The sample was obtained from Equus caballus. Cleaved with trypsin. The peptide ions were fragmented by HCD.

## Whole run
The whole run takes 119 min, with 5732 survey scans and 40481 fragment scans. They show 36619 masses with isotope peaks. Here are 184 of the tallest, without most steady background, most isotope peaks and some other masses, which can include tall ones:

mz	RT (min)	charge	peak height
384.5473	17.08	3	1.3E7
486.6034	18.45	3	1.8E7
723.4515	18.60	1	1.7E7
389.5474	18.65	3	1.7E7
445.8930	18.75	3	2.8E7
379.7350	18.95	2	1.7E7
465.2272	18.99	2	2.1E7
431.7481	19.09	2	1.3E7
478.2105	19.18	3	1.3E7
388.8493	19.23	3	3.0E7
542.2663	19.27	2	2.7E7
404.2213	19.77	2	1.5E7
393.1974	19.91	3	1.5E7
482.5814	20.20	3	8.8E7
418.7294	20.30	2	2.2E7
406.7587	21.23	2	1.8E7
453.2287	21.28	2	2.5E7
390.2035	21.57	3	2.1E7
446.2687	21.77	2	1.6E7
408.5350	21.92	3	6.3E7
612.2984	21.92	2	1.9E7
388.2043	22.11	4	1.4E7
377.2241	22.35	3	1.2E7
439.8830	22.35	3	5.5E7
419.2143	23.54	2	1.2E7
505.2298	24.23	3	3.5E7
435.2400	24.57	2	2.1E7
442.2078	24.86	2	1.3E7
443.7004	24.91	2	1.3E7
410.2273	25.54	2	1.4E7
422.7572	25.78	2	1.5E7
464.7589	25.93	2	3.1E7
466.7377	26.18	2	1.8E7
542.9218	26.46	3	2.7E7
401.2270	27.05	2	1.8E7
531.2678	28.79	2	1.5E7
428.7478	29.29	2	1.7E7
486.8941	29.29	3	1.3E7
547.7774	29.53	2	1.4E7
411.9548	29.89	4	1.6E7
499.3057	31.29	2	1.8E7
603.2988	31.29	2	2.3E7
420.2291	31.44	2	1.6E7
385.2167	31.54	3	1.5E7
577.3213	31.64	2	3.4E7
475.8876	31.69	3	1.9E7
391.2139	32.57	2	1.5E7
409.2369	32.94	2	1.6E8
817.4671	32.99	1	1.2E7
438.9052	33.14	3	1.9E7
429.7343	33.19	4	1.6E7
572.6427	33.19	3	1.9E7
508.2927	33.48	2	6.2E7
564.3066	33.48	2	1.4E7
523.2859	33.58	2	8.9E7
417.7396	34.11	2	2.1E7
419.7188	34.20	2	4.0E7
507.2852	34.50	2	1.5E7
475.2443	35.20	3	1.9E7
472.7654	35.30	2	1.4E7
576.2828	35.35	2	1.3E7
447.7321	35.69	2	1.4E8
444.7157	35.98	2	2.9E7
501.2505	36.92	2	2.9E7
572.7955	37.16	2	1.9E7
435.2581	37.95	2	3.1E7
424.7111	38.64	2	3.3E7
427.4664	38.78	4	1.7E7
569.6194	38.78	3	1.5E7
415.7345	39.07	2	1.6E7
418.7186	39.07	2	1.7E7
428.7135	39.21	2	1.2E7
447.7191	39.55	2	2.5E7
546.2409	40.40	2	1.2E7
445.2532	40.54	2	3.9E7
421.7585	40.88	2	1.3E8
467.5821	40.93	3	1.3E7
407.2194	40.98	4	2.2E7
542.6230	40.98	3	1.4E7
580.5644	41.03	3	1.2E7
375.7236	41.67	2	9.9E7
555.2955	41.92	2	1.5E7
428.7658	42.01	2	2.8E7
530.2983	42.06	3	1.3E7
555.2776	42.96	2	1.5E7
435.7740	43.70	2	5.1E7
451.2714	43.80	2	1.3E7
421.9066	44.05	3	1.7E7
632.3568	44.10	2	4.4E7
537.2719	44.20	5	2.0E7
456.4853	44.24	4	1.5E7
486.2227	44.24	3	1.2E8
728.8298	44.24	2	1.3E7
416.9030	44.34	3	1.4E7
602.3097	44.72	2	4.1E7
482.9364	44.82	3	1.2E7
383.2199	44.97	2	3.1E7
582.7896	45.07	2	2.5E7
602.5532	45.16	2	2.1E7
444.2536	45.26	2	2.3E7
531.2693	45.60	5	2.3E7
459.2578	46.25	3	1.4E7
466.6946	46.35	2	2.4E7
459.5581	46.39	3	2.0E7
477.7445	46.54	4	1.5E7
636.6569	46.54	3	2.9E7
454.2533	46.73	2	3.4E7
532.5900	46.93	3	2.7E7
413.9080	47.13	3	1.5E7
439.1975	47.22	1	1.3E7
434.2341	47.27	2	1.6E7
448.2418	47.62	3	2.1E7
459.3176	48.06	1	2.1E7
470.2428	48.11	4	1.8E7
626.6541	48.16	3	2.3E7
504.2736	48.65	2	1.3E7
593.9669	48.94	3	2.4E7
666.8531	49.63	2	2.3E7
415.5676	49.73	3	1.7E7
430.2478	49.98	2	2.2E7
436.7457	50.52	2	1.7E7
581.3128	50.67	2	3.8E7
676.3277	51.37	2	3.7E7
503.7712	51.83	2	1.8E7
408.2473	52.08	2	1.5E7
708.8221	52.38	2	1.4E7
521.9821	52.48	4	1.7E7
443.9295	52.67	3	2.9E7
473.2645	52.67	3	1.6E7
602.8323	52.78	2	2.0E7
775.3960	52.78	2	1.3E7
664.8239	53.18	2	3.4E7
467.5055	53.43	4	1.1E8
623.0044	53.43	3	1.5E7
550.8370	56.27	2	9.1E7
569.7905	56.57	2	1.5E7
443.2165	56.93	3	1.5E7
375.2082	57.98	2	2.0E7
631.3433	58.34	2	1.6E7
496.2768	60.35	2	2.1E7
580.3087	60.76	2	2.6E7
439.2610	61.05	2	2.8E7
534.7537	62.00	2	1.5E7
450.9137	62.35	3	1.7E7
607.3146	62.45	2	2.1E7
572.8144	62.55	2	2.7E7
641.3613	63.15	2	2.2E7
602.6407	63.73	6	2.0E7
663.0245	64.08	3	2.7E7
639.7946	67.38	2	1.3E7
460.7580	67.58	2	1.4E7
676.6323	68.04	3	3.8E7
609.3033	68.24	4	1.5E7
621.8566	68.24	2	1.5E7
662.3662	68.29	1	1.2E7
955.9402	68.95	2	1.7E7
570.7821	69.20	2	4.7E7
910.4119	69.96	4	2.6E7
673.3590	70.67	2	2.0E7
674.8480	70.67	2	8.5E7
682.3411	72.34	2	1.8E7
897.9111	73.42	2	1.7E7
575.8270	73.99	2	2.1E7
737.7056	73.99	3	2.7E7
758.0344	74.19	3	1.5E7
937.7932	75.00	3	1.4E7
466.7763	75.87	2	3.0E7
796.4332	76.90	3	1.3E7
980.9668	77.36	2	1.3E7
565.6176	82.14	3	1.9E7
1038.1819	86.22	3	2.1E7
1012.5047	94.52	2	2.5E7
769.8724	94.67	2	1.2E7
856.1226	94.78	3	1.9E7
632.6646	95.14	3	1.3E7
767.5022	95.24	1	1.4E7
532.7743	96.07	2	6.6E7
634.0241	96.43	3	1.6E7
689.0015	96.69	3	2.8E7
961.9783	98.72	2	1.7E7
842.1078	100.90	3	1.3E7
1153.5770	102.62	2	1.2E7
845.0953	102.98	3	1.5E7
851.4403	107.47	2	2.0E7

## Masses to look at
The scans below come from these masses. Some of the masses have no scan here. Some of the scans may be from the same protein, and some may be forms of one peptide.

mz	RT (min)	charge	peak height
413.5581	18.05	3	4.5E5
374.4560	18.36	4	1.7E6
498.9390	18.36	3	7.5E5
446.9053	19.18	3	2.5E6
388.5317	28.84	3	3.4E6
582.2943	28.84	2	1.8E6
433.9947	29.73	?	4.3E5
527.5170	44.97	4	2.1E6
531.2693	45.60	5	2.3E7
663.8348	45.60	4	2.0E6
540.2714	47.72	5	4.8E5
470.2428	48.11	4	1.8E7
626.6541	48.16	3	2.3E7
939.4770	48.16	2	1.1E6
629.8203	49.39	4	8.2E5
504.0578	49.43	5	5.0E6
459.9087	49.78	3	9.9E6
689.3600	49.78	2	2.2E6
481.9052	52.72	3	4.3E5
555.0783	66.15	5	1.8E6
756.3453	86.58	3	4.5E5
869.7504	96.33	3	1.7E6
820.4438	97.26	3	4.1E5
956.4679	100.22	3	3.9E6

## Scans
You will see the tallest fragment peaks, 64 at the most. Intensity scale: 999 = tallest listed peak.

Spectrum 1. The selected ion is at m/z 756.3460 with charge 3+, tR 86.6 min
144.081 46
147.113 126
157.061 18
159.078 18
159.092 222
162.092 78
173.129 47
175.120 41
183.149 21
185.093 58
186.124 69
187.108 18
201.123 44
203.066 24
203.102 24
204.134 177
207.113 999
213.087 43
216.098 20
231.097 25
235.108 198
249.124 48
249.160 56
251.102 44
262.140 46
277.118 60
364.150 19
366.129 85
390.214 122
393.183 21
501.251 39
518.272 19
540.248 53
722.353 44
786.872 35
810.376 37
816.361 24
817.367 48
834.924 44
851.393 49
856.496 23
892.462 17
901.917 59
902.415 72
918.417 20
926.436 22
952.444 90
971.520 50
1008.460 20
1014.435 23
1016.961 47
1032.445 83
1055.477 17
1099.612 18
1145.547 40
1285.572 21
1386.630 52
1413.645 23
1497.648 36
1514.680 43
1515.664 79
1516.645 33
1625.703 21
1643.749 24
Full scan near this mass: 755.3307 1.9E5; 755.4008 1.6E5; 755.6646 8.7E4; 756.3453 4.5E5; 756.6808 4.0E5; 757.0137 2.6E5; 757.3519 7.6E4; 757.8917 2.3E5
Match: SFETTEESLRNYYEQWGK
Estimated probability: 99%
Alternative assignments: none found
Protein: Heterogeneous nuclear ribonucleoproteins A2/B1 (HNRNPA2B1, A0A3Q2L4I4)
Assignments: 147.113 y1; 159.092 immonium W; 173.129 internal SL-CO; 185.093 internal TT-H2O; 186.124 y2-H2O; 187.108 y2-NH3; 201.123 internal SL; 203.102 internal TT; 204.134 y2; 207.113 a2; 213.087 internal ET-H2O; 231.097 internal ET; 235.108 b2; 249.124 internal FE-CO; 277.118 internal FE; 364.150 b3; 390.214 y3; 501.251 y4-NH3; 518.272 y4; 722.353 y11++; 786.872 y12++; 810.376 y6; 851.393 y13++; 901.917 y14++; 902.415 y14++ isotope; 952.444 y15++; 1008.460 y16-NH3++; 1016.961 y16++; 1032.445 b16++

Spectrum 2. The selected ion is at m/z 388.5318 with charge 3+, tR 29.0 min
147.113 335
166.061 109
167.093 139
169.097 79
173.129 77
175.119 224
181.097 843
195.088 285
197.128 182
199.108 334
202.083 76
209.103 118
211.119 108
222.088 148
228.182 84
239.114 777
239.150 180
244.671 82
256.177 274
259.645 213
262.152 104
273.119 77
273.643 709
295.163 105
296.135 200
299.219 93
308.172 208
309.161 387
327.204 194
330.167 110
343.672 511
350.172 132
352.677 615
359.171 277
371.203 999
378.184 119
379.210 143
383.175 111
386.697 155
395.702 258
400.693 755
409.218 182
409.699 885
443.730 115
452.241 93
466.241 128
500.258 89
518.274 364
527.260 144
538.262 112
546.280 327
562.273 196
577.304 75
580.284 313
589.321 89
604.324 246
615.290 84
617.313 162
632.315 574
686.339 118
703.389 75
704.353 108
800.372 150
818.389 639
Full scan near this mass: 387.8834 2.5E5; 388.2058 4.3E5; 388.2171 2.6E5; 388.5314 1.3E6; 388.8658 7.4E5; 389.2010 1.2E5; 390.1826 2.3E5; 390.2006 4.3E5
Match: THGIHASNIVD
Estimated probability: 99%
Alternative assignments: none found
Protein: a variant or close relative of Uterocalin (Q28388)
Assignments: 167.093 internal HG-CO; 195.088 internal HG; 202.083 internal SN; 209.103 internal HA; 211.119 a2; 239.114 b2; 273.119 internal ASN; 273.643 b5++; 296.135 b3; 308.172 internal HGI; 309.161 b6++; 327.204 internal NIV; 343.672 b7-H2O++; 352.677 b7++; 378.184 y7++; 379.210 internal GIHA; 400.693 b8-H2O++; 409.218 b4; 409.699 b8++; 466.241 b9++; 546.280 b5; 589.321 a6; 617.313 b6; 686.339 b7-H2O; 704.353 b7; 800.372 b8-H2O; 818.389 b8

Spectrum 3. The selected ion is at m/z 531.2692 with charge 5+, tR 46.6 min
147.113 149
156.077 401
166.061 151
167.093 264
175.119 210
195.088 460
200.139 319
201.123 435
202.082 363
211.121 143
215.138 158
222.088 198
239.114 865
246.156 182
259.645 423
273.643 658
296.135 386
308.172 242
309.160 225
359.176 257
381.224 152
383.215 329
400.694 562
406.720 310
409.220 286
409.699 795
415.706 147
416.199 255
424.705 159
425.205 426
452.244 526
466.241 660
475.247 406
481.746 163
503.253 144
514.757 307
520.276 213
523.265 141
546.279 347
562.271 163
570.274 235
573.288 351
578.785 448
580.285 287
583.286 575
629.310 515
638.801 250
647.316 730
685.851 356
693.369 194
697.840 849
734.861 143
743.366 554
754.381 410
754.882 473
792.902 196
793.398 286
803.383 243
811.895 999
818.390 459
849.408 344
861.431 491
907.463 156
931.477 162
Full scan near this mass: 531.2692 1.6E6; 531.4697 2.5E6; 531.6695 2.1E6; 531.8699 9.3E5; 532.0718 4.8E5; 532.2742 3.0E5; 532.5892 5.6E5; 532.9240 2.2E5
Against scan 2, the neutral mass is about 1488.74 Da heavier. Recurring here: scan 2's b3, b4, b5, b5++, b6++, b8, b8++ and b9++.
Match: THGIHASNIVDLTQTDRC[+57.0215]LHARH
Estimated probability: 99%
Alternative assignments: none found
Protein: a variant or close relative of Uterocalin (Q28388)
Assignments: 156.077 y1; 167.093 internal HG-CO; 195.088 internal HG; 202.082 internal SN; 211.121 a2; 215.138 internal LT; 239.114 b2; 273.643 b5++; 296.135 b3; 308.172 internal HGI; 309.160 b6++; 381.224 a4; 383.215 y3; 400.694 b8-H2O++; 409.220 b4; 409.699 b8++; 466.241 b9++; 475.247 y7++; 503.253 y12+++; 520.276 y4; 546.279 b5; 573.288 b11++; 583.286 y9++; 638.801 y10-NH3++; 647.316 y10++; 697.840 y11++; 754.381 y12++; 754.882 y12++ isotope; 803.383 y13-NH3++; 811.895 y13++; 818.390 b8; 861.431 y14++; 931.477 b9

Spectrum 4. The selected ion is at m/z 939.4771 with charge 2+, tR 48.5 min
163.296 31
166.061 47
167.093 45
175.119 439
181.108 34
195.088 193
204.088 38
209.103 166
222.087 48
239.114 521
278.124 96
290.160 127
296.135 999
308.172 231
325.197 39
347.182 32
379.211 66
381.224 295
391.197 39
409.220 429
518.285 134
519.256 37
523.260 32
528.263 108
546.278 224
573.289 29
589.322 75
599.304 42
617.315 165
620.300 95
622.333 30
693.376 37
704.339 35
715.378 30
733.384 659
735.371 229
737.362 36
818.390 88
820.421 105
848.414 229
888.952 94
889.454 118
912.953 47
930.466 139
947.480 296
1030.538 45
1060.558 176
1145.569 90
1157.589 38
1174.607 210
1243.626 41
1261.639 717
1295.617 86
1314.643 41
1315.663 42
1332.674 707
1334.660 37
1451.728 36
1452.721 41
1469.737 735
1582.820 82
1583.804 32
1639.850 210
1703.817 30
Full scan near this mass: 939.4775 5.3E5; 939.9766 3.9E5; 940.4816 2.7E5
Compared with scan 2, this peptide measures about 714.37 Da heavier. Shared peaks include scan 2's b2, b3, b4, b5, b6 and b8. Shifted by that mass, divided by the ion's charge: that scan's y7++ to 735.371 (y13++ here).
Match: THGIHASNIVDLTQTDR
Estimated probability: 99%
Alternative assignments: none found
Protein: a variant or close relative of Uterocalin (Q28388)
Assignments: 167.093 internal HG-CO; 175.119 y1; 181.108 internal HA-CO; 195.088 internal HG; 209.103 internal HA; 239.114 b2; 278.124 b3-H2O; 296.135 b3; 308.172 internal HGI; 379.211 internal GIHA; 381.224 a4; 391.197 y3; 409.220 b4; 518.285 a5; 519.256 y4; 528.263 b5-H2O; 546.278 b5; 573.289 b11++; 589.322 a6; 599.304 b6-H2O; 617.315 b6; 620.300 y5; 715.378 y6-H2O; 733.384 y6; 735.371 y13++; 818.390 b8; 820.421 y15++; 848.414 y7; 888.952 y16++; 889.454 y16++ isotope; 930.466 precursor-H2O++; 947.480 y8; 1030.538 b10; 1060.558 y9; 1145.569 b11; 1157.589 y10-NH3; 1174.607 y10; 1243.626 y11-H2O; 1261.639 y11; 1332.674 y12; 1451.728 y13-H2O; 1452.721 y13-H2O isotope; 1469.737 y13; 1582.820 y14; 1639.850 y15

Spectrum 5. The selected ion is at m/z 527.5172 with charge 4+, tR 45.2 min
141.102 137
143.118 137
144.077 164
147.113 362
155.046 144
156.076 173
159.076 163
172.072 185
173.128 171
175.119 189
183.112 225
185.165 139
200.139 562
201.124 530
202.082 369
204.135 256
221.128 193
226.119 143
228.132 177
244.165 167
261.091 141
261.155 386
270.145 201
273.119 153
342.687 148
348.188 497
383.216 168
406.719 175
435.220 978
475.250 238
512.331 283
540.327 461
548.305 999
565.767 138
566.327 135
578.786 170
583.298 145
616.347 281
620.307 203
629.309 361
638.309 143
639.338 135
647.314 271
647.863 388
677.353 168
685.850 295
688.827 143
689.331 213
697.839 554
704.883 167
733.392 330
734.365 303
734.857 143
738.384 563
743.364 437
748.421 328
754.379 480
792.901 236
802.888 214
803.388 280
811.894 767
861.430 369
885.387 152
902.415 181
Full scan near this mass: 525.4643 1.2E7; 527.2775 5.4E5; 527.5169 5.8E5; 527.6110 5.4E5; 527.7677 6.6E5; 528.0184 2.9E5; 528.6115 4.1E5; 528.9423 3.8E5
Match: HASNIVDLTQTDRC[+57.0215]LHAR
Estimated probability: 90%
Alternative assignments: none found
Protein: a variant or close relative of Uterocalin (Q28388)
Assignments: 175.119 y1; 383.216 y3; 406.719 y6++; 578.786 y9++; 620.307 y10-H2O++; 629.309 y10++; 685.850 y11++; 734.365 y12-H2O++; 734.857 y12-NH3++; 743.364 y12++; 792.901 y13++

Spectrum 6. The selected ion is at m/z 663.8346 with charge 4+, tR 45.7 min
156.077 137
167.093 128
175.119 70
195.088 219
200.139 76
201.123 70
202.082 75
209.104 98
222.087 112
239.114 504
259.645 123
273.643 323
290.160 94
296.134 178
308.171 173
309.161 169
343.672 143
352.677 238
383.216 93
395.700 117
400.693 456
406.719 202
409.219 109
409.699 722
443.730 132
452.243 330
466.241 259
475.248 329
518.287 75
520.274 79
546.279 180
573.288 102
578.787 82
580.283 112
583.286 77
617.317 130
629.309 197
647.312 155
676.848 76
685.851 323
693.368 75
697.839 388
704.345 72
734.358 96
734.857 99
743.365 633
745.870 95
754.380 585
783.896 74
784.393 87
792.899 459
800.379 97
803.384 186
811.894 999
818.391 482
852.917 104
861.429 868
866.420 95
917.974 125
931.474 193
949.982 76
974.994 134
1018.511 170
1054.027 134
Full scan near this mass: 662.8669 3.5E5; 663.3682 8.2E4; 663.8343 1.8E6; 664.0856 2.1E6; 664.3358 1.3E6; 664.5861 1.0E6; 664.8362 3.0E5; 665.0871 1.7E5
The same neutral mass as scan 3, at another charge. The peaks in common include scan 3's y4, y7++, y9++, y10++, y11++, y12++, y13++ and y14++.
Match: THGIHASNIVDLTQTDRC[+57.0215]LHARH
Estimated probability: 99%
Alternative assignments: none found
Protein: a variant or close relative of Uterocalin (Q28388)
Assignments: 156.077 y1; 167.093 internal HG-CO; 195.088 internal HG; 202.082 internal SN; 209.104 internal HA; 239.114 b2; 273.643 b5++; 296.134 b3; 308.171 internal HGI; 309.161 b6++; 343.672 b7-H2O++; 352.677 b7++; 383.216 y3; 400.693 b8-H2O++; 409.219 b4; 409.699 b8++; 466.241 b9++; 475.248 y7++; 518.287 a5; 520.274 y4; 546.279 b5; 573.288 b11++; 583.286 y9++; 617.317 b6; 647.312 y10++; 697.839 y11++; 704.345 b7; 745.870 y12-NH3++; 754.380 y12++; 800.379 b8-H2O; 803.384 y13-NH3++; 811.894 y13++; 818.391 b8; 852.917 y14-NH3++; 861.429 y14++; 917.974 y15++; 931.474 b9; 974.994 y16++; 1018.511 y17++; 1054.027 y18++

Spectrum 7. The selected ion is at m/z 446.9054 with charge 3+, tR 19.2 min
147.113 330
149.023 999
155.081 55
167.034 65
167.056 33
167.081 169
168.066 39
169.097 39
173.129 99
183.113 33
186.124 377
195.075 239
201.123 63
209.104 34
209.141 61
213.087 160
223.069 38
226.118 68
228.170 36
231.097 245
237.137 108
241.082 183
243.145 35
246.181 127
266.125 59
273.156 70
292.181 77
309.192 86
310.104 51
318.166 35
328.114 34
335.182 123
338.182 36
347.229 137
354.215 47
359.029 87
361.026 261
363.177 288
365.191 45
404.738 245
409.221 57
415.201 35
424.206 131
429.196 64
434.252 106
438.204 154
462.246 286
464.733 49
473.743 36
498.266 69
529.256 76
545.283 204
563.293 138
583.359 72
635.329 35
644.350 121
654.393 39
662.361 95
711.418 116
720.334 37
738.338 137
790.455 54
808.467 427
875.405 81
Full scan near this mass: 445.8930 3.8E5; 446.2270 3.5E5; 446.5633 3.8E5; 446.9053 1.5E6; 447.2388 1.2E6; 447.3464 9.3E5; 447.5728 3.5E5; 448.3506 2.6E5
Match: EESGKPGAHVTVK
Estimated probability: 99%
Alternative assignments: none found
Protein: Heterogeneous nuclear ribonucleoproteins A2/B1 (HNRNPA2B1, A0A3Q2L4I4)
Assignments: 147.113 y1; 226.118 internal PGA; 228.170 y2-H2O; 231.097 a2; 241.082 b2-H2O; 246.181 y2; 266.125 b5++; 273.156 internal SGK; 292.181 y5++; 328.114 b3-H2O; 338.182 internal HVT; 347.229 y3; 354.215 internal KPGA; 363.177 internal PGAH; 365.191 internal GAHV; 404.738 y8++; 409.221 internal AHVT; 438.204 b9-H2O++; 462.246 internal PGAHV; 563.293 internal PGAHVT; 583.359 y5; 654.393 y6; 711.418 y7; 738.338 b8-H2O; 790.455 y8-H2O; 808.467 y8; 875.405 b9-H2O

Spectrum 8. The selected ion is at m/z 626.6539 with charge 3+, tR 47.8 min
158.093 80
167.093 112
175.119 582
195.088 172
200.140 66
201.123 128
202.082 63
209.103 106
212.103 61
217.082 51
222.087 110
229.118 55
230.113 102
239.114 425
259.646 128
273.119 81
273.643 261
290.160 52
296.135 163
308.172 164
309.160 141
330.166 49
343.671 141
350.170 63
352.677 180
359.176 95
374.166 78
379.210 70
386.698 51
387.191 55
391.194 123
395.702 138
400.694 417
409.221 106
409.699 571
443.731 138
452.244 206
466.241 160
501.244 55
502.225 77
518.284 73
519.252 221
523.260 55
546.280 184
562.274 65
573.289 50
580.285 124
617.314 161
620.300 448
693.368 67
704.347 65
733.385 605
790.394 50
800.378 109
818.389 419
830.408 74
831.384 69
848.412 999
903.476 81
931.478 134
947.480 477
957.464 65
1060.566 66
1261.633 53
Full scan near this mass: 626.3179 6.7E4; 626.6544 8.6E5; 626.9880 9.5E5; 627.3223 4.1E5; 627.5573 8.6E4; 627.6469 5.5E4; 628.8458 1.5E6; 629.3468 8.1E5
The same neutral mass as scan 4, in a different charge state. The peaks in common include that scan's y3, y4, y5, y6, y7, y8, y9 and y11.
Match: THGIHASNIVDLTQTDR
Estimated probability: 99%
Alternative assignments: none found
Protein: a variant or close relative of Uterocalin (Q28388)
Assignments: 158.093 y1-NH3; 167.093 internal HG-CO; 175.119 y1; 195.088 internal HG; 201.123 internal DL-CO; 202.082 internal SN; 209.103 internal HA; 212.103 internal TQ-H2O; 217.082 internal TD; 229.118 internal DL; 230.113 internal TQ; 239.114 b2; 273.119 y2-NH3; 273.643 b5++; 296.135 b3; 308.172 internal HGI; 309.160 b6++; 330.166 internal DLT; 343.671 b7-H2O++; 352.677 b7++; 374.166 y3-NH3; 379.210 internal GIHA; 391.194 y3; 400.694 b8-H2O++; 409.221 b4; 409.699 b8++; 466.241 b9++; 501.244 y4-H2O; 502.225 y4-NH3; 518.284 a5; 519.252 y4; 546.280 b5; 573.289 b11++; 617.314 b6; 620.300 y5; 704.347 b7; 733.385 y6; 790.394 a8; 800.378 b8-H2O; 818.389 b8; 830.408 y7-H2O; 831.384 y7-NH3; 848.412 y7; 903.476 a9; 931.478 b9; 947.480 y8; 1060.566 y9; 1261.633 y11

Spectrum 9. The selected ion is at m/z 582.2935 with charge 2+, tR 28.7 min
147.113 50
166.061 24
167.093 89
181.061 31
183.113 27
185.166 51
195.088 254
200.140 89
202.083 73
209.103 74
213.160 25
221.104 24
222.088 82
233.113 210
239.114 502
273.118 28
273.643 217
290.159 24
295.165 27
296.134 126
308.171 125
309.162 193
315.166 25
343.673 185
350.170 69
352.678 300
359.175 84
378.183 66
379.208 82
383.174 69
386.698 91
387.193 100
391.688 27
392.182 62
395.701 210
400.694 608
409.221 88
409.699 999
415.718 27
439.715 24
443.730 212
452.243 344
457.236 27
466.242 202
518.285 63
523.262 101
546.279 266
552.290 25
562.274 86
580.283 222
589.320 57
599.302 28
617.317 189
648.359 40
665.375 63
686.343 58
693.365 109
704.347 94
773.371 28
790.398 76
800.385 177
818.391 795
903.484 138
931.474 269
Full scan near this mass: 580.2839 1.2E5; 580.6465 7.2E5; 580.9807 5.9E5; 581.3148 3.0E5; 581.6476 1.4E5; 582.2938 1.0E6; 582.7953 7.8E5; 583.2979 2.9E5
The same neutral mass as scan 2, in a different charge state and at about the same time. Recurring here: that scan's b5++, b6, b6++, b7, b7++, b8, b8++ and b9++.
Match: THGIHASNIVD
Estimated probability: 99%
Alternative assignments: none found
Protein: a variant or close relative of Uterocalin (Q28388)
Assignments: 167.093 internal HG-CO; 185.166 internal IV-CO; 195.088 internal HG; 202.083 internal SN; 209.103 internal HA; 213.160 internal IV; 221.104 b2-H2O; 233.113 y2; 239.114 b2; 273.118 internal ASN; 273.643 b5++; 296.134 b3; 308.171 internal HGI; 309.162 b6++; 315.166 internal SNI; 343.673 b7-H2O++; 352.678 b7++; 379.208 internal GIHA; 400.694 b8-H2O++; 409.221 b4; 409.699 b8++; 457.236 b9-H2O++; 466.242 b9++; 518.285 a5; 523.262 y10-NH3++; 546.279 b5; 589.320 a6; 599.302 b6-H2O; 617.317 b6; 686.343 b7-H2O; 704.347 b7; 790.398 a8; 800.385 b8-H2O; 818.391 b8; 903.484 a9; 931.474 b9

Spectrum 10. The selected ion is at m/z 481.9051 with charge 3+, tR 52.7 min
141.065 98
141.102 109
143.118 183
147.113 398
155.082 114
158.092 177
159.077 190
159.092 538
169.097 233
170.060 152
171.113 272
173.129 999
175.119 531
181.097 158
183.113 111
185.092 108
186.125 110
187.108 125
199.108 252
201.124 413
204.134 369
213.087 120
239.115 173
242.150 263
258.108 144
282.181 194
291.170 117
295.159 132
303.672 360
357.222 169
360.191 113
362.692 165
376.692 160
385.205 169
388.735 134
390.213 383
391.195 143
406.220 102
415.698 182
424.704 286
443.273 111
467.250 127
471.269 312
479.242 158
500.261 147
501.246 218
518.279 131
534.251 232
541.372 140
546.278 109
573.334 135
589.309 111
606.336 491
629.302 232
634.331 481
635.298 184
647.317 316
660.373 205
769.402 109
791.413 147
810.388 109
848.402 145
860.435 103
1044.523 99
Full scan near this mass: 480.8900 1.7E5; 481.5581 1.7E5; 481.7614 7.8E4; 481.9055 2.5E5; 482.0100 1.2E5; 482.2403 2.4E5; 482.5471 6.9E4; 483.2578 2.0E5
Compared with scan 1, this peptide measures about 823.32 Da lighter. The peaks in common include scan 1's y1, y2 and y3.
Match: SLRNYYEQWGK
Estimated probability: 99%
Alternative assignments: none found
Protein: Heterogeneous nuclear ribonucleoproteins A2/B1 (HNRNPA2B1, A0A3Q2L4I4)
Assignments: 147.113 y1; 159.092 immonium W; 173.129 a2; 183.113 b2-H2O; 186.125 y2-H2O; 187.108 y2-NH3; 201.124 b2; 204.134 y2; 357.222 b3; 390.213 y3; 443.273 a4; 471.269 b4; 500.261 y4-H2O; 501.246 y4-NH3; 606.336 a5; 629.302 y5-H2O; 634.331 b5; 647.317 y5

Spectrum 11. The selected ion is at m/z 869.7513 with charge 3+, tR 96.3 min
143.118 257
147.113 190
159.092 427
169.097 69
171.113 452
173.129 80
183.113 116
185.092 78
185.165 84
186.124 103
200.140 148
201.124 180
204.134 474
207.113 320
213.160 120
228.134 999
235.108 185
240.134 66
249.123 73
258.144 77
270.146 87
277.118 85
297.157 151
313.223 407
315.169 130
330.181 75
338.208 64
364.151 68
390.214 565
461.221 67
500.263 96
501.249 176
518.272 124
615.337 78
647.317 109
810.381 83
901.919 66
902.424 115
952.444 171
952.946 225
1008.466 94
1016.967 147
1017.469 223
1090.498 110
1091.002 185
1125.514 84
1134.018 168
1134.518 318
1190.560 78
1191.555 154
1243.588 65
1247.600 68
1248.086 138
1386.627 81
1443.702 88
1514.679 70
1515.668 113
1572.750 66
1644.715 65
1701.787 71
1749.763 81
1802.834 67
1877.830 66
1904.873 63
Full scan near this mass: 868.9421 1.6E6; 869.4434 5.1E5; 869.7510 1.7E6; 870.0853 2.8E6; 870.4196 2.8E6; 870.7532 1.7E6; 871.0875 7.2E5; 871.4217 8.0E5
Relative to scan 1, the neutral mass is about 340.22 Da heavier. Shared peaks include scan 1's y1, y2, y3, y4, y6, y14++, y15++ and y16++.
Match: IGGLSFETTEESLRNYYEQWGK
Estimated probability: 99%
Alternative assignments: none found
Protein: Heterogeneous nuclear ribonucleoproteins A2/B1 (HNRNPA2B1, A0A3Q2L4I4)
Assignments: 143.118 a2; 147.113 y1; 159.092 immonium W; 171.113 b2; 173.129 internal LS-CO; 183.113 internal LS-H2O; 186.124 y2-H2O; 200.140 a3; 201.124 internal LS; 204.134 y2; 207.113 internal SF-CO; 228.134 b3; 235.108 internal SF; 240.134 internal GLS-H2O; 249.123 internal FE-CO; 258.144 internal GLS; 277.118 internal FE; 315.169 internal GGLS; 364.151 internal SFE; 390.214 y3; 500.263 y4-H2O; 501.249 y4-NH3; 518.272 y4; 647.317 y5; 810.381 y6; 901.919 y14++; 902.424 y14++ isotope; 952.444 y15++; 952.946 y15++ isotope; 1016.967 y16++; 1017.469 y16++ isotope; 1090.498 y17++; 1091.002 y17++ isotope; 1134.018 y18++; 1134.518 y18++ isotope; 1190.560 y19++; 1243.588 y9; 1443.702 y11; 1572.750 y12; 1701.787 y13; 1802.834 y14

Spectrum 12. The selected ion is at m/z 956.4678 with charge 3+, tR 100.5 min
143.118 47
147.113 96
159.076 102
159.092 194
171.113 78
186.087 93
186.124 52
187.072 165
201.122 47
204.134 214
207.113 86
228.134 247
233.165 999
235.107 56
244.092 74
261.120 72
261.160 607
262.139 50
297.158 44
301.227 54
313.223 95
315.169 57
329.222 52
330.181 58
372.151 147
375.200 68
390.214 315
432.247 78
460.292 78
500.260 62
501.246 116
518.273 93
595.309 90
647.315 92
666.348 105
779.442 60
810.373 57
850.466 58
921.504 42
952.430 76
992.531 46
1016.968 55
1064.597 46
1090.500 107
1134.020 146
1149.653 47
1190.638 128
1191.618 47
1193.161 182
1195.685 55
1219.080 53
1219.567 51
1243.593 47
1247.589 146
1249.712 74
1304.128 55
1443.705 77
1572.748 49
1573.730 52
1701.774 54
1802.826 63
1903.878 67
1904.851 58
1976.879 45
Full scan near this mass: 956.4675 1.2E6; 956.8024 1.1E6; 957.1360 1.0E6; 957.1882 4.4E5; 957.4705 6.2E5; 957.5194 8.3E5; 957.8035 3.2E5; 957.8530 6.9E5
Relative to scan 11, this peptide measures about 260.15 Da heavier. Recurring here: scan 11's y11, y12, y13, y14, y15++, y16++, y17++ and y18++.
Match: LFIGGLSFETTEESLRNYYEQWGK
Estimated probability: 99%
Alternative assignments: none found
Protein: Heterogeneous nuclear ribonucleoproteins A2/B1 (HNRNPA2B1, A0A3Q2L4I4)
Assignments: 143.118 internal IG-CO; 147.113 y1; 159.092 immonium W; 171.113 internal IG; 186.124 y2-H2O; 201.122 internal LS; 204.134 y2; 207.113 internal SF-CO; 228.134 internal IGG; 233.165 a2; 235.107 internal SF; 261.160 b2; 375.200 internal FIGG; 390.214 y3; 500.260 y4-H2O; 501.246 y4-NH3; 518.273 y4; 647.315 y5; 810.373 y6; 952.430 y15++; 1016.968 y16++; 1090.500 y17++; 1134.020 y18++; 1219.080 y20++; 1243.593 y9; 1247.589 y21++; 1304.128 y22++; 1443.705 y11; 1572.748 y12; 1701.774 y13; 1802.826 y14; 1903.878 y15
Probable second peptide in the scan: DAGQISGLNVLRVINEPTAAALAYGLDK [z=3] - 187.072 b2; 244.092 b3; 262.139 y2; 372.151 b4; 432.247 y4; 595.309 y5; 666.348 y6; 850.466 y8; 921.504 y9; 1190.638 y12

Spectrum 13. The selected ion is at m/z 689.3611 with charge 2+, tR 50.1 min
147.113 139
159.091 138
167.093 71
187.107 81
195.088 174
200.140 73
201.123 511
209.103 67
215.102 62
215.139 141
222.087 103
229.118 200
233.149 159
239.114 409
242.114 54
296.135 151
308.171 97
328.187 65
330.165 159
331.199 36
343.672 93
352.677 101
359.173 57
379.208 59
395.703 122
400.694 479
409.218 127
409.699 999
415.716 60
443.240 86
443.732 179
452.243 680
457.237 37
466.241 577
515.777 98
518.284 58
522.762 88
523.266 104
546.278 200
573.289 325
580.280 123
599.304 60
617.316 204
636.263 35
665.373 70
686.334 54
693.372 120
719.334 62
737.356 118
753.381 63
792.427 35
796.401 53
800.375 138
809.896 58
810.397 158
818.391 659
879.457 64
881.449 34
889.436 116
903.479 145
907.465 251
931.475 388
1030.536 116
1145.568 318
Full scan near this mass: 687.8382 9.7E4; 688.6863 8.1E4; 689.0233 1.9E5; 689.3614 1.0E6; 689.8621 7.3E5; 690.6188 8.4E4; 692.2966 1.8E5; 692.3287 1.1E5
Compared with scan 2, the neutral mass is about 214.13 Da heavier. The peaks in common include that scan's b3, b4, b5, b6, b7++, b8, b8++ and b9++.
Match: THGIHASNIVDLT
Estimated probability: 99%
Alternative assignments: none found
Protein: a variant or close relative of Uterocalin (Q28388)
Assignments: 167.093 internal HG-CO; 187.107 internal VD-CO; 195.088 internal HG; 201.123 internal DL-CO; 209.103 internal HA; 215.102 internal VD; 215.139 y2-H2O; 229.118 internal DL; 233.149 y2; 239.114 b2; 296.135 b3; 308.171 internal HGI; 328.187 internal IVD; 330.165 y3-H2O; 343.672 b7-H2O++; 352.677 b7++; 379.208 internal GIHA; 400.694 b8-H2O++; 409.218 b4; 409.699 b8++; 457.237 b9-H2O++; 466.241 b9++; 515.777 b10++; 518.284 a5; 546.278 b5; 573.289 b11++; 599.304 b6-H2O; 617.316 b6; 686.334 b7-H2O; 800.375 b8-H2O; 818.391 b8; 903.479 a9; 931.475 b9; 1030.536 b10; 1145.568 b11

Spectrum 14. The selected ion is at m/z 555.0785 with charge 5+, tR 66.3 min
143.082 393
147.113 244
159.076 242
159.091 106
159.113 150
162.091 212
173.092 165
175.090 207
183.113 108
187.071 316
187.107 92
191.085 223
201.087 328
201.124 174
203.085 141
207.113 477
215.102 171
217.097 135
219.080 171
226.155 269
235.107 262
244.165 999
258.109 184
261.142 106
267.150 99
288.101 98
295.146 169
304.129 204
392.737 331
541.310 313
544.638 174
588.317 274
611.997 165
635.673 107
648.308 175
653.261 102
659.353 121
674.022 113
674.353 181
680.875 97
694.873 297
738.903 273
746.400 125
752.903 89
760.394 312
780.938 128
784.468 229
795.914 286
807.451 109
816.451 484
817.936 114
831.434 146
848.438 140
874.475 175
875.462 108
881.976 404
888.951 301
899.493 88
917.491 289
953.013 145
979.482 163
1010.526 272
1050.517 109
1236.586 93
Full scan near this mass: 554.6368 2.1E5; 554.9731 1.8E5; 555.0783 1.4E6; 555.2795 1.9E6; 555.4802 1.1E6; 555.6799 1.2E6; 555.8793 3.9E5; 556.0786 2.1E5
Match: FSSMAEVDAAMAARPHSIDGRVVEPK
Estimated probability: 99%
Alternative assignments: none found
Protein: Heterogeneous nuclear ribonucleoproteins A2/B1 (HNRNPA2B1, A0A3Q2L4I4)
Assignments: 143.082 internal AA; 147.113 y1; 159.076 internal DA-CO; 173.092 internal AE-CO; 175.090 internal MA-CO; 183.113 internal SI-H2O; 187.071 internal DA; 187.107 y3++; 191.085 internal SM-CO; 201.087 internal AE; 201.124 internal SI; 203.085 internal MA; 207.113 a2; 215.102 internal VD; 217.097 b2-H2O; 219.080 internal SM; 226.155 y2-H2O; 235.107 b2; 244.165 y2; 258.109 internal DAA; 304.129 b3-H2O; 392.737 y7++; 541.310 y10-H2O++; 544.638 y15+++; 588.317 y16+++; 611.997 y17+++; 635.673 y18+++; 653.261 b6; 674.022 y19+++; 674.353 y19+++ isotope; 780.938 y14++; 784.468 y7; 807.451 y15-H2O++; 816.451 y15++; 881.976 y16++; 899.493 y8; 917.491 y17++; 953.013 y18++; 1010.526 y19++

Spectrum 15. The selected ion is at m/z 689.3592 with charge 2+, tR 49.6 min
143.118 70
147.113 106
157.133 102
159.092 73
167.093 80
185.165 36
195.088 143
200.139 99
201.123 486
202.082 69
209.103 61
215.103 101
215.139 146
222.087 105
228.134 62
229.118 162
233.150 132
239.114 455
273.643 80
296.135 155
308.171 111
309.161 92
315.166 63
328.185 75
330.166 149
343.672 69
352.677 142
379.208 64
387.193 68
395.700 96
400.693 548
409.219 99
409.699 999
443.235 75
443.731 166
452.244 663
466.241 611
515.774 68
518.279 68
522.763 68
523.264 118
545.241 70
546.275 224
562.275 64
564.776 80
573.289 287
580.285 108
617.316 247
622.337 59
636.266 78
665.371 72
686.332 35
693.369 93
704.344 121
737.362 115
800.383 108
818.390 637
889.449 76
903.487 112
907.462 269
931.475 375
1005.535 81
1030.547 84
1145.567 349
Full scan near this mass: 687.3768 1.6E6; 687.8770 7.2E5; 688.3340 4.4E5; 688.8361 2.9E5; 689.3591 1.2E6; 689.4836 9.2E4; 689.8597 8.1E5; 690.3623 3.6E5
Same precursor as scan 13 and at about the same time. The peaks in common include scan 13's b8++, b9, b9++, b10, b10++, b11, b11++ and y2.
Match: THGIHASNIVDLT
Estimated probability: 99%
Alternative assignments: none found
Protein: a variant or close relative of Uterocalin (Q28388)
Assignments: 167.093 internal HG-CO; 195.088 internal HG; 200.139 internal NI-CO; 201.123 internal DL-CO; 202.082 internal SN; 209.103 internal HA; 215.103 internal VD; 215.139 y2-H2O; 228.134 internal NI; 229.118 internal DL; 233.150 y2; 239.114 b2; 296.135 b3; 308.171 internal HGI; 309.161 b6++; 315.166 internal SNI; 328.185 internal IVD; 330.166 y3-H2O; 343.672 b7-H2O++; 352.677 b7++; 379.208 internal GIHA; 400.693 b8-H2O++; 409.219 b4; 409.699 b8++; 466.241 b9++; 515.774 b10++; 546.275 b5; 564.776 b11-NH3++; 573.289 b11++; 617.316 b6; 686.332 b7-H2O; 704.344 b7; 800.383 b8-H2O; 818.390 b8; 931.475 b9; 1030.547 b10; 1145.567 b11

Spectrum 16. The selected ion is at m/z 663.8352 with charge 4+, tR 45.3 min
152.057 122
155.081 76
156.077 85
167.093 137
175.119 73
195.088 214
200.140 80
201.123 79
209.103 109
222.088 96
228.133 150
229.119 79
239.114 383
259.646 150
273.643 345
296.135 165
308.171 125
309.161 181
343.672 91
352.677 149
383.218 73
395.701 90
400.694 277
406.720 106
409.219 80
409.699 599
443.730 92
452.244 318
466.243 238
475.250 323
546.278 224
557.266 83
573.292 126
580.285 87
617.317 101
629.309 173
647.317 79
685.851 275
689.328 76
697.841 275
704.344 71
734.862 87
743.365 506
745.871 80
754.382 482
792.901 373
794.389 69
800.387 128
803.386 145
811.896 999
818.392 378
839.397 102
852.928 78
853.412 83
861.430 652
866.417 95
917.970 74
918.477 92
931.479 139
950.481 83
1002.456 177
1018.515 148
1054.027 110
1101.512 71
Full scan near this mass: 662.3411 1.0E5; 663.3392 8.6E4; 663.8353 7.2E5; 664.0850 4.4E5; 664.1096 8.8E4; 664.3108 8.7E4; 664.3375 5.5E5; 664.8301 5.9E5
The same neutral mass as scan 3, in a different charge state. The peaks in common include scan 3's y1, y3, y7++, y10++, y11++, y12++, y13++ and y14++.
Match: THGIHASNIVDLTQTDRC[+57.0215]LHARH
Estimated probability: 99%
Alternative assignments: none found
Protein: a variant or close relative of Uterocalin (Q28388)
Assignments: 156.077 y1; 167.093 internal HG-CO; 195.088 internal HG; 200.140 internal NI-CO; 201.123 internal DL-CO; 209.103 internal HA; 228.133 internal NI; 229.119 internal DL; 239.114 b2; 273.643 b5++; 296.135 b3; 308.171 internal HGI; 309.161 b6++; 343.672 b7-H2O++; 352.677 b7++; 383.218 y3; 400.694 b8-H2O++; 409.219 b4; 409.699 b8++; 466.243 b9++; 475.250 y7++; 546.278 b5; 573.292 b11++; 617.317 b6; 647.317 y10++; 689.328 y11-NH3++; 697.841 y11++; 704.344 b7; 745.871 y12-NH3++; 754.382 y12++; 800.387 b8-H2O; 803.386 y13-NH3++; 811.896 y13++; 818.392 b8; 861.430 y14++; 917.970 y15++; 918.477 y15++ isotope; 931.479 b9; 1018.515 y17++; 1054.027 y18++

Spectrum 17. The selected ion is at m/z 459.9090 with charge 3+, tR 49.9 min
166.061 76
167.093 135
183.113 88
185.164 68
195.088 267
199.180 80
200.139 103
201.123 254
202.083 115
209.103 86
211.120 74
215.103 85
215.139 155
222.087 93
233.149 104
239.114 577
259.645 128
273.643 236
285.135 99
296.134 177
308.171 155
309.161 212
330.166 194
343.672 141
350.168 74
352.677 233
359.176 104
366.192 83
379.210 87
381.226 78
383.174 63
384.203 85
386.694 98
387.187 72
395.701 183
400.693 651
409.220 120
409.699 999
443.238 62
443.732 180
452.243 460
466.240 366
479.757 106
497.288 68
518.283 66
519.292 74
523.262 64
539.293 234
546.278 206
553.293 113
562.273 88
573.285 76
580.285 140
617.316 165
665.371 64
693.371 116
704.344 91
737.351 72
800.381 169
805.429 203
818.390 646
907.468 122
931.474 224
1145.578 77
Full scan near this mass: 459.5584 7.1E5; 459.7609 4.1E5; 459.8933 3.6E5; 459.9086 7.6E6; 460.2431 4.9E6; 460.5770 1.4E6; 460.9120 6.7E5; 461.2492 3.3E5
Same neutral mass as scan 15, at another charge and at about the same time. The peaks in common include scan 15's b7++, b8, b8++, b9, b9++, b11, b11++ and y2.
Match: THGIHASNIVDLT
Estimated probability: 99%
Alternative assignments: none found
Protein: a variant or close relative of Uterocalin (Q28388)
Assignments: 167.093 internal HG-CO; 195.088 internal HG; 202.083 internal SN; 209.103 internal HA; 211.120 a2; 215.103 internal VD; 215.139 y2-H2O; 233.149 y2; 239.114 b2; 273.643 b5++; 296.134 b3; 308.171 internal HGI; 309.161 b6++; 330.166 y3-H2O; 343.672 b7-H2O++; 352.677 b7++; 379.210 internal GIHA; 381.226 a4; 400.693 b8-H2O++; 409.220 b4; 409.699 b8++; 466.240 b9++; 518.283 a5; 546.278 b5; 573.285 b11++; 617.316 b6; 704.344 b7; 800.381 b8-H2O; 818.390 b8; 931.474 b9; 1145.578 b11

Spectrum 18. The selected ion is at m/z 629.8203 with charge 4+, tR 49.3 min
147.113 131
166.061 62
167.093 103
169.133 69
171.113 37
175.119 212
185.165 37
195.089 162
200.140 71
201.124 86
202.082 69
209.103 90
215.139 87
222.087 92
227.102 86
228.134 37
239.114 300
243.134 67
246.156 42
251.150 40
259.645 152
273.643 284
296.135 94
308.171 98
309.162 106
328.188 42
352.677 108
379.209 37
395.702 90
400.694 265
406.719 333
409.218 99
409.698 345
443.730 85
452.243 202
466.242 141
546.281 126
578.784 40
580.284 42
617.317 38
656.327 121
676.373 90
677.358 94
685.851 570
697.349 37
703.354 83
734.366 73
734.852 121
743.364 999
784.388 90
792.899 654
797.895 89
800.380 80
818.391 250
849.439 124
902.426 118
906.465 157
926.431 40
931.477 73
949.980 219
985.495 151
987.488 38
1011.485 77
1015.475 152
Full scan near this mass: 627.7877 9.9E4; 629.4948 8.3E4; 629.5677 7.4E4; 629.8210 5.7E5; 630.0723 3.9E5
Match: THGIHASNIVDLTQTDRC[+57.0215]LHAR at M+1
Estimated probability: 99%
Alternative assignments: none found
Protein: a variant or close relative of Uterocalin (Q28388)
Assignments: 167.093 internal HG-CO; 171.113 internal GI; 175.119 y1; 195.089 internal HG; 200.140 internal NI-CO; 202.082 internal SN; 209.103 internal HA; 215.139 internal LT; 228.134 internal NI; 239.114 b2; 246.156 y2; 251.150 internal IH; 273.643 b5++; 296.135 b3; 308.171 internal HGI; 309.162 b6++; 328.188 internal IVD; 352.677 b7++; 379.209 internal GIHA; 400.694 b8-H2O++; 406.719 y6++; 409.218 b4; 409.698 b8++; 466.242 b9++; 546.281 b5; 578.784 y9++; 617.317 b6; 656.327 y5; 685.851 y11++; 734.366 y12-H2O++; 734.852 y12-NH3++; 743.364 y12++; 784.388 y13-NH3++; 792.899 y13++; 800.380 b8-H2O; 818.391 b8; 849.439 y14++; 906.465 y15++; 931.477 b9; 949.980 y16++; 985.495 y17++; 1011.485 y8-NH3

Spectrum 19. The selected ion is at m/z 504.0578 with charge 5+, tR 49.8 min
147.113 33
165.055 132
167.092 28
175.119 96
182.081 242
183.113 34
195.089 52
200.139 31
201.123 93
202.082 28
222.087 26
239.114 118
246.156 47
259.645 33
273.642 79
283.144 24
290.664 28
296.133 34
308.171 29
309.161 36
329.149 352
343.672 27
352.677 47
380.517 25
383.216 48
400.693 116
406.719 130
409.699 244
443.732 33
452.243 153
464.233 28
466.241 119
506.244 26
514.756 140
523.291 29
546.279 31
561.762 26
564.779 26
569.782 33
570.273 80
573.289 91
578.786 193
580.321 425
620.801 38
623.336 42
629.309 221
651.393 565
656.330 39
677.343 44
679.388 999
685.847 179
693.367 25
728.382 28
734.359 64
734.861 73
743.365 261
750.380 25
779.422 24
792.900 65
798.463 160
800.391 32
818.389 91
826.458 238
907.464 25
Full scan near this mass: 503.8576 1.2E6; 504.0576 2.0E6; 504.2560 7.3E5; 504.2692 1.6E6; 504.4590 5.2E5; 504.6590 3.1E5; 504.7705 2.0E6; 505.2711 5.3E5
Match: THGIHASNIVDLTQTDRC[+57.0215]LHAR at M+1
Estimated probability: 99%
Alternative assignments: none found
Protein: a variant or close relative of Uterocalin (Q28388)
Assignments: 167.092 internal HG-CO; 175.119 y1; 195.089 internal HG; 202.082 internal SN; 239.114 b2; 246.156 y2; 273.642 b5++; 296.133 b3; 308.171 internal HGI; 309.161 b6++; 343.672 b7-H2O++; 352.677 b7++; 383.216 y3; 400.693 b8-H2O++; 406.719 y6++; 409.699 b8++; 464.233 y7++; 466.241 b9++; 506.244 y8-NH3++; 514.756 y8++; 546.279 b5; 564.779 b11-NH3++; 569.782 y9-H2O++; 570.273 y9-NH3++; 573.289 b11++; 578.786 y9++; 620.801 y10-NH3++; 629.309 y10++; 656.330 y5; 677.343 y11-NH3++; 685.847 y11++; 734.359 y12-H2O++; 734.861 y12-H2O++ isotope; 743.365 y12++; 792.900 y13++; 818.389 b8

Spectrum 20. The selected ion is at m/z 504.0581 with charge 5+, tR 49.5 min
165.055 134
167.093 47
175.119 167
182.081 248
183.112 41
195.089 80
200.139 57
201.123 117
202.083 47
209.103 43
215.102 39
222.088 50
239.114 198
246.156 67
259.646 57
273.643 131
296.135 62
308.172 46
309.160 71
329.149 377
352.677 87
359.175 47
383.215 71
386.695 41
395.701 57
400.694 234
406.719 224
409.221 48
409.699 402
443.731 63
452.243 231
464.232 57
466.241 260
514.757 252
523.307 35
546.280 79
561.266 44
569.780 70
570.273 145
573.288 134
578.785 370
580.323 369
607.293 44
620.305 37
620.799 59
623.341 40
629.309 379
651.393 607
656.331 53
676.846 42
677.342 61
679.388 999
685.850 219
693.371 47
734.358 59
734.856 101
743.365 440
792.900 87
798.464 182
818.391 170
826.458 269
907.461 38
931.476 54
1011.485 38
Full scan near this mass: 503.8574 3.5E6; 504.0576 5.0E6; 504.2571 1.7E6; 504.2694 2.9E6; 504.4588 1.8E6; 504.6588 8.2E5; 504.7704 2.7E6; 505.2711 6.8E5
Match: THGIHASNIVDLTQTDRC[+57.0215]LHAR at M+1
Estimated probability: 99%
Alternative assignments: none found
Protein: a variant or close relative of Uterocalin (Q28388)
Assignments: 167.093 internal HG-CO; 175.119 y1; 195.089 internal HG; 202.083 internal SN; 209.103 internal HA; 215.102 internal VD; 239.114 b2; 246.156 y2; 273.643 b5++; 296.135 b3; 308.172 internal HGI; 309.160 b6++; 352.677 b7++; 383.215 y3; 400.694 b8-H2O++; 406.719 y6++; 409.221 b4; 409.699 b8++; 464.232 y7++; 466.241 b9++; 514.757 y8++; 546.280 b5; 569.780 y9-H2O++; 570.273 y9-NH3++; 573.288 b11++; 578.785 y9++; 620.305 y10-H2O++; 620.799 y10-NH3++; 629.309 y10++; 656.331 y5; 676.846 y11-H2O++; 677.342 y11-NH3++; 685.850 y11++; 734.358 y12-H2O++; 734.856 y12-NH3++; 743.365 y12++; 792.900 y13++; 818.391 b8; 931.476 b9; 1011.485 y8-NH3

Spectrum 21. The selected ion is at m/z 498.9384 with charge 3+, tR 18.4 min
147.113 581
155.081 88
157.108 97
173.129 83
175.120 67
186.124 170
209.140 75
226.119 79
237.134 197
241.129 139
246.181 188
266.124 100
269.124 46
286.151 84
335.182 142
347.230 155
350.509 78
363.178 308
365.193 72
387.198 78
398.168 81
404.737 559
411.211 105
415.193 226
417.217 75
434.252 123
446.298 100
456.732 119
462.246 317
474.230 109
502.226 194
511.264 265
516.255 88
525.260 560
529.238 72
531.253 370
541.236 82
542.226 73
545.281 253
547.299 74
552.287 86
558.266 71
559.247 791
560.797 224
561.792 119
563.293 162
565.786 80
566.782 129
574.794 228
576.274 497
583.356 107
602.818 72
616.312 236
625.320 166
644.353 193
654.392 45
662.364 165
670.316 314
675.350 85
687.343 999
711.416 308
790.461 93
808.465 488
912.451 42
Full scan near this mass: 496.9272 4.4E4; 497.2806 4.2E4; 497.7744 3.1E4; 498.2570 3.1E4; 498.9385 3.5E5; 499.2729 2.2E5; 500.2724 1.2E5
Relative to scan 7, this peptide measures about 156.10 Da heavier. Shared peaks include scan 7's y1, y2, y3, y5, y6, y7, y8 and y8++.
Match: REESGKPGAHVTVK
Estimated probability: 99%
Alternative assignments: none found
Protein: Heterogeneous nuclear ribonucleoproteins A2/B1 (HNRNPA2B1, A0A3Q2L4I4)
Assignments: 147.113 y1; 155.081 internal PG; 186.124 internal GK; 209.140 internal HV-CO; 226.119 internal PGA; 237.134 internal HV; 246.181 y2; 266.124 internal GAH; 269.124 b2-NH3; 286.151 b2; 347.230 y3; 363.178 internal PGAH; 365.193 internal GAHV; 387.198 a3; 398.168 b3-NH3; 404.737 y8++; 415.193 b3; 446.298 y4; 456.732 b9++; 462.246 internal PGAHV; 474.230 a4; 502.226 b4; 516.255 b10-H2O++; 525.260 b10++; 531.253 a5; 541.236 b5-H2O; 542.226 b5-NH3; 559.247 b5; 563.293 internal PGAHVT; 565.786 b11-H2O++; 574.794 b11++; 583.356 y5; 616.312 b12-H2O++; 625.320 b12++; 654.392 y6; 670.316 b6-NH3; 687.343 b6; 711.416 y7; 790.461 y8-H2O; 808.465 y8; 912.451 b9

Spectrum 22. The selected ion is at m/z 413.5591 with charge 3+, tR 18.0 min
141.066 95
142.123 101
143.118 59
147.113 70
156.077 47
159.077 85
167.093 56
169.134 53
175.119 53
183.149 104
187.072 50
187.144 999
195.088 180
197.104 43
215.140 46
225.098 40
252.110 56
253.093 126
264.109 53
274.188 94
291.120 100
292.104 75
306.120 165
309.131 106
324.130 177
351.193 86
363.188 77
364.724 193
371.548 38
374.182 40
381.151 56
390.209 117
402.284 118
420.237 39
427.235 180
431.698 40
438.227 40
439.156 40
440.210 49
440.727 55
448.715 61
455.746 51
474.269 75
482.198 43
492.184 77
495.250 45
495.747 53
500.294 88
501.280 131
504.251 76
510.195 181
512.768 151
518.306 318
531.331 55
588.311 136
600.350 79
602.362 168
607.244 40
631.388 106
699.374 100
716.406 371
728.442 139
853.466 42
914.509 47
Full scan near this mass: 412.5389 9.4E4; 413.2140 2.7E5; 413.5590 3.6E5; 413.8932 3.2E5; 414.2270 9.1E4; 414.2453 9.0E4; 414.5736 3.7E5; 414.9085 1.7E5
Match: TINGHNAEVRK
Estimated probability: 99%
Alternative assignments: none found
Protein: Heterogeneous nuclear ribonucleoproteins A2/B1 (HNRNPA2B1, A0A3Q2L4I4)
Assignments: 147.113 y1; 187.144 a2; 215.140 b2; 309.131 internal NGH; 402.284 y3; 427.235 y7++; 455.746 y8++; 504.251 y9-NH3++; 512.768 y9++; 531.331 y4; 602.362 y5; 699.374 y6-NH3; 716.406 y6; 853.466 y7

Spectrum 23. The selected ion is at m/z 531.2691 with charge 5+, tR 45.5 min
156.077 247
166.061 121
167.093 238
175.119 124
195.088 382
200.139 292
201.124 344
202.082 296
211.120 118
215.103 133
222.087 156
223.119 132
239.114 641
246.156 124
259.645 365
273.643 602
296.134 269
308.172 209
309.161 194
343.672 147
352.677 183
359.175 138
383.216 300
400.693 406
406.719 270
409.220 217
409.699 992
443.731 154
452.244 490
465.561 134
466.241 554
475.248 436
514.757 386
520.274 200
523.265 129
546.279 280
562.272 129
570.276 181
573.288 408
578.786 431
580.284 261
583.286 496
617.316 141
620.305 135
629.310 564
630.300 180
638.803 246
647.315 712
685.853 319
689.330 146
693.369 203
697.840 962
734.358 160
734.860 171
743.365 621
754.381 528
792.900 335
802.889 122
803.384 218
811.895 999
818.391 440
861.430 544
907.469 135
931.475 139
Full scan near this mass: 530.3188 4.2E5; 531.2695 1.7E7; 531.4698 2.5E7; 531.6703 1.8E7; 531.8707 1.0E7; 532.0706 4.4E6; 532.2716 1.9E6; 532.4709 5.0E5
The same neutral mass as scan 6, in a different charge state and at about the same time. The peaks in common include scan 6's y4, y7++, y9++, y10++, y11++, y12++, y13++ and y14++.
Match: THGIHASNIVDLTQTDRC[+57.0215]LHARH
Estimated probability: 99%
Alternative assignments: none found
Protein: a variant or close relative of Uterocalin (Q28388)
Assignments: 156.077 y1; 167.093 internal HG-CO; 195.088 internal HG; 202.082 internal SN; 211.120 a2; 215.103 internal VD; 239.114 b2; 273.643 b5++; 296.134 b3; 308.172 internal HGI; 309.161 b6++; 343.672 b7-H2O++; 352.677 b7++; 383.216 y3; 400.693 b8-H2O++; 409.220 b4; 409.699 b8++; 465.561 y11+++; 466.241 b9++; 475.248 y7++; 520.274 y4; 546.279 b5; 573.288 b11++; 583.286 y9++; 617.316 b6; 638.803 y10-NH3++; 647.315 y10++; 689.330 y11-NH3++; 697.840 y11++; 754.381 y12++; 802.889 y13-H2O++; 803.384 y13-NH3++; 811.895 y13++; 818.391 b8; 861.430 y14++; 931.475 b9

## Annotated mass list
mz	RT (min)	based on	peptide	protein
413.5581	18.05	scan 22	TINGHNAEVRK	HNRNPA2B1
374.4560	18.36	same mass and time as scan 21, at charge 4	REESGKPGAHVTVK	HNRNPA2B1
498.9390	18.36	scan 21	REESGKPGAHVTVK	HNRNPA2B1
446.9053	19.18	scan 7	EESGKPGAHVTVK	HNRNPA2B1
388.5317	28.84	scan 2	THGIHASNIVD	a variant or close relative of Uterocalin (Q28388)
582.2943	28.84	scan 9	THGIHASNIVD	a variant or close relative of Uterocalin (Q28388)
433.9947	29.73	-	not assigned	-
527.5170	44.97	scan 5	HASNIVDLTQTDRC[+57.0215]LHAR	a variant or close relative of Uterocalin (Q28388)
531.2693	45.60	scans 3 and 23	THGIHASNIVDLTQTDRC[+57.0215]LHARH	a variant or close relative of Uterocalin (Q28388)
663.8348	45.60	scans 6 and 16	THGIHASNIVDLTQTDRC[+57.0215]LHARH	a variant or close relative of Uterocalin (Q28388)
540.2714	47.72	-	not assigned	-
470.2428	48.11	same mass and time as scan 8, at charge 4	THGIHASNIVDLTQTDR	a variant or close relative of Uterocalin (Q28388)
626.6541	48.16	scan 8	THGIHASNIVDLTQTDR	a variant or close relative of Uterocalin (Q28388)
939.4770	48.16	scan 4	THGIHASNIVDLTQTDR	a variant or close relative of Uterocalin (Q28388)
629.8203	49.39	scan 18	THGIHASNIVDLTQTDRC[+57.0215]LHAR at M+1	a variant or close relative of Uterocalin (Q28388)
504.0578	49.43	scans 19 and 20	THGIHASNIVDLTQTDRC[+57.0215]LHAR at M+1	a variant or close relative of Uterocalin (Q28388)
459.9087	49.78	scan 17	THGIHASNIVDLT	a variant or close relative of Uterocalin (Q28388)
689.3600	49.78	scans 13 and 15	THGIHASNIVDLT	a variant or close relative of Uterocalin (Q28388)
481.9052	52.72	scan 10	SLRNYYEQWGK	HNRNPA2B1
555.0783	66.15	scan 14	FSSMAEVDAAMAARPHSIDGRVVEPK	HNRNPA2B1
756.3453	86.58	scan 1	SFETTEESLRNYYEQWGK	HNRNPA2B1
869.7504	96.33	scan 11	IGGLSFETTEESLRNYYEQWGK	HNRNPA2B1
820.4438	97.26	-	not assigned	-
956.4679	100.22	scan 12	LFIGGLSFETTEESLRNYYEQWGK	HNRNPA2B1

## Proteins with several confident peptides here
- Scans 1, 7, 10, 11, 12, 14, 21 and 22: 8 peptides of Heterogeneous nuclear ribonucleoproteins A2/B1 (HNRNPA2B1, A0A3Q2L4I4). These scans cover residues 125-148, 171-196, 201-214 and 278-288 of its 455 residues.
- Scans 2, 3, 4, 5, 6, 8, 9, 13, 15, 16, 17, 18, 19, 20 and 23: 6 peptides of Uterocalin (Q28388) or of its close relatives.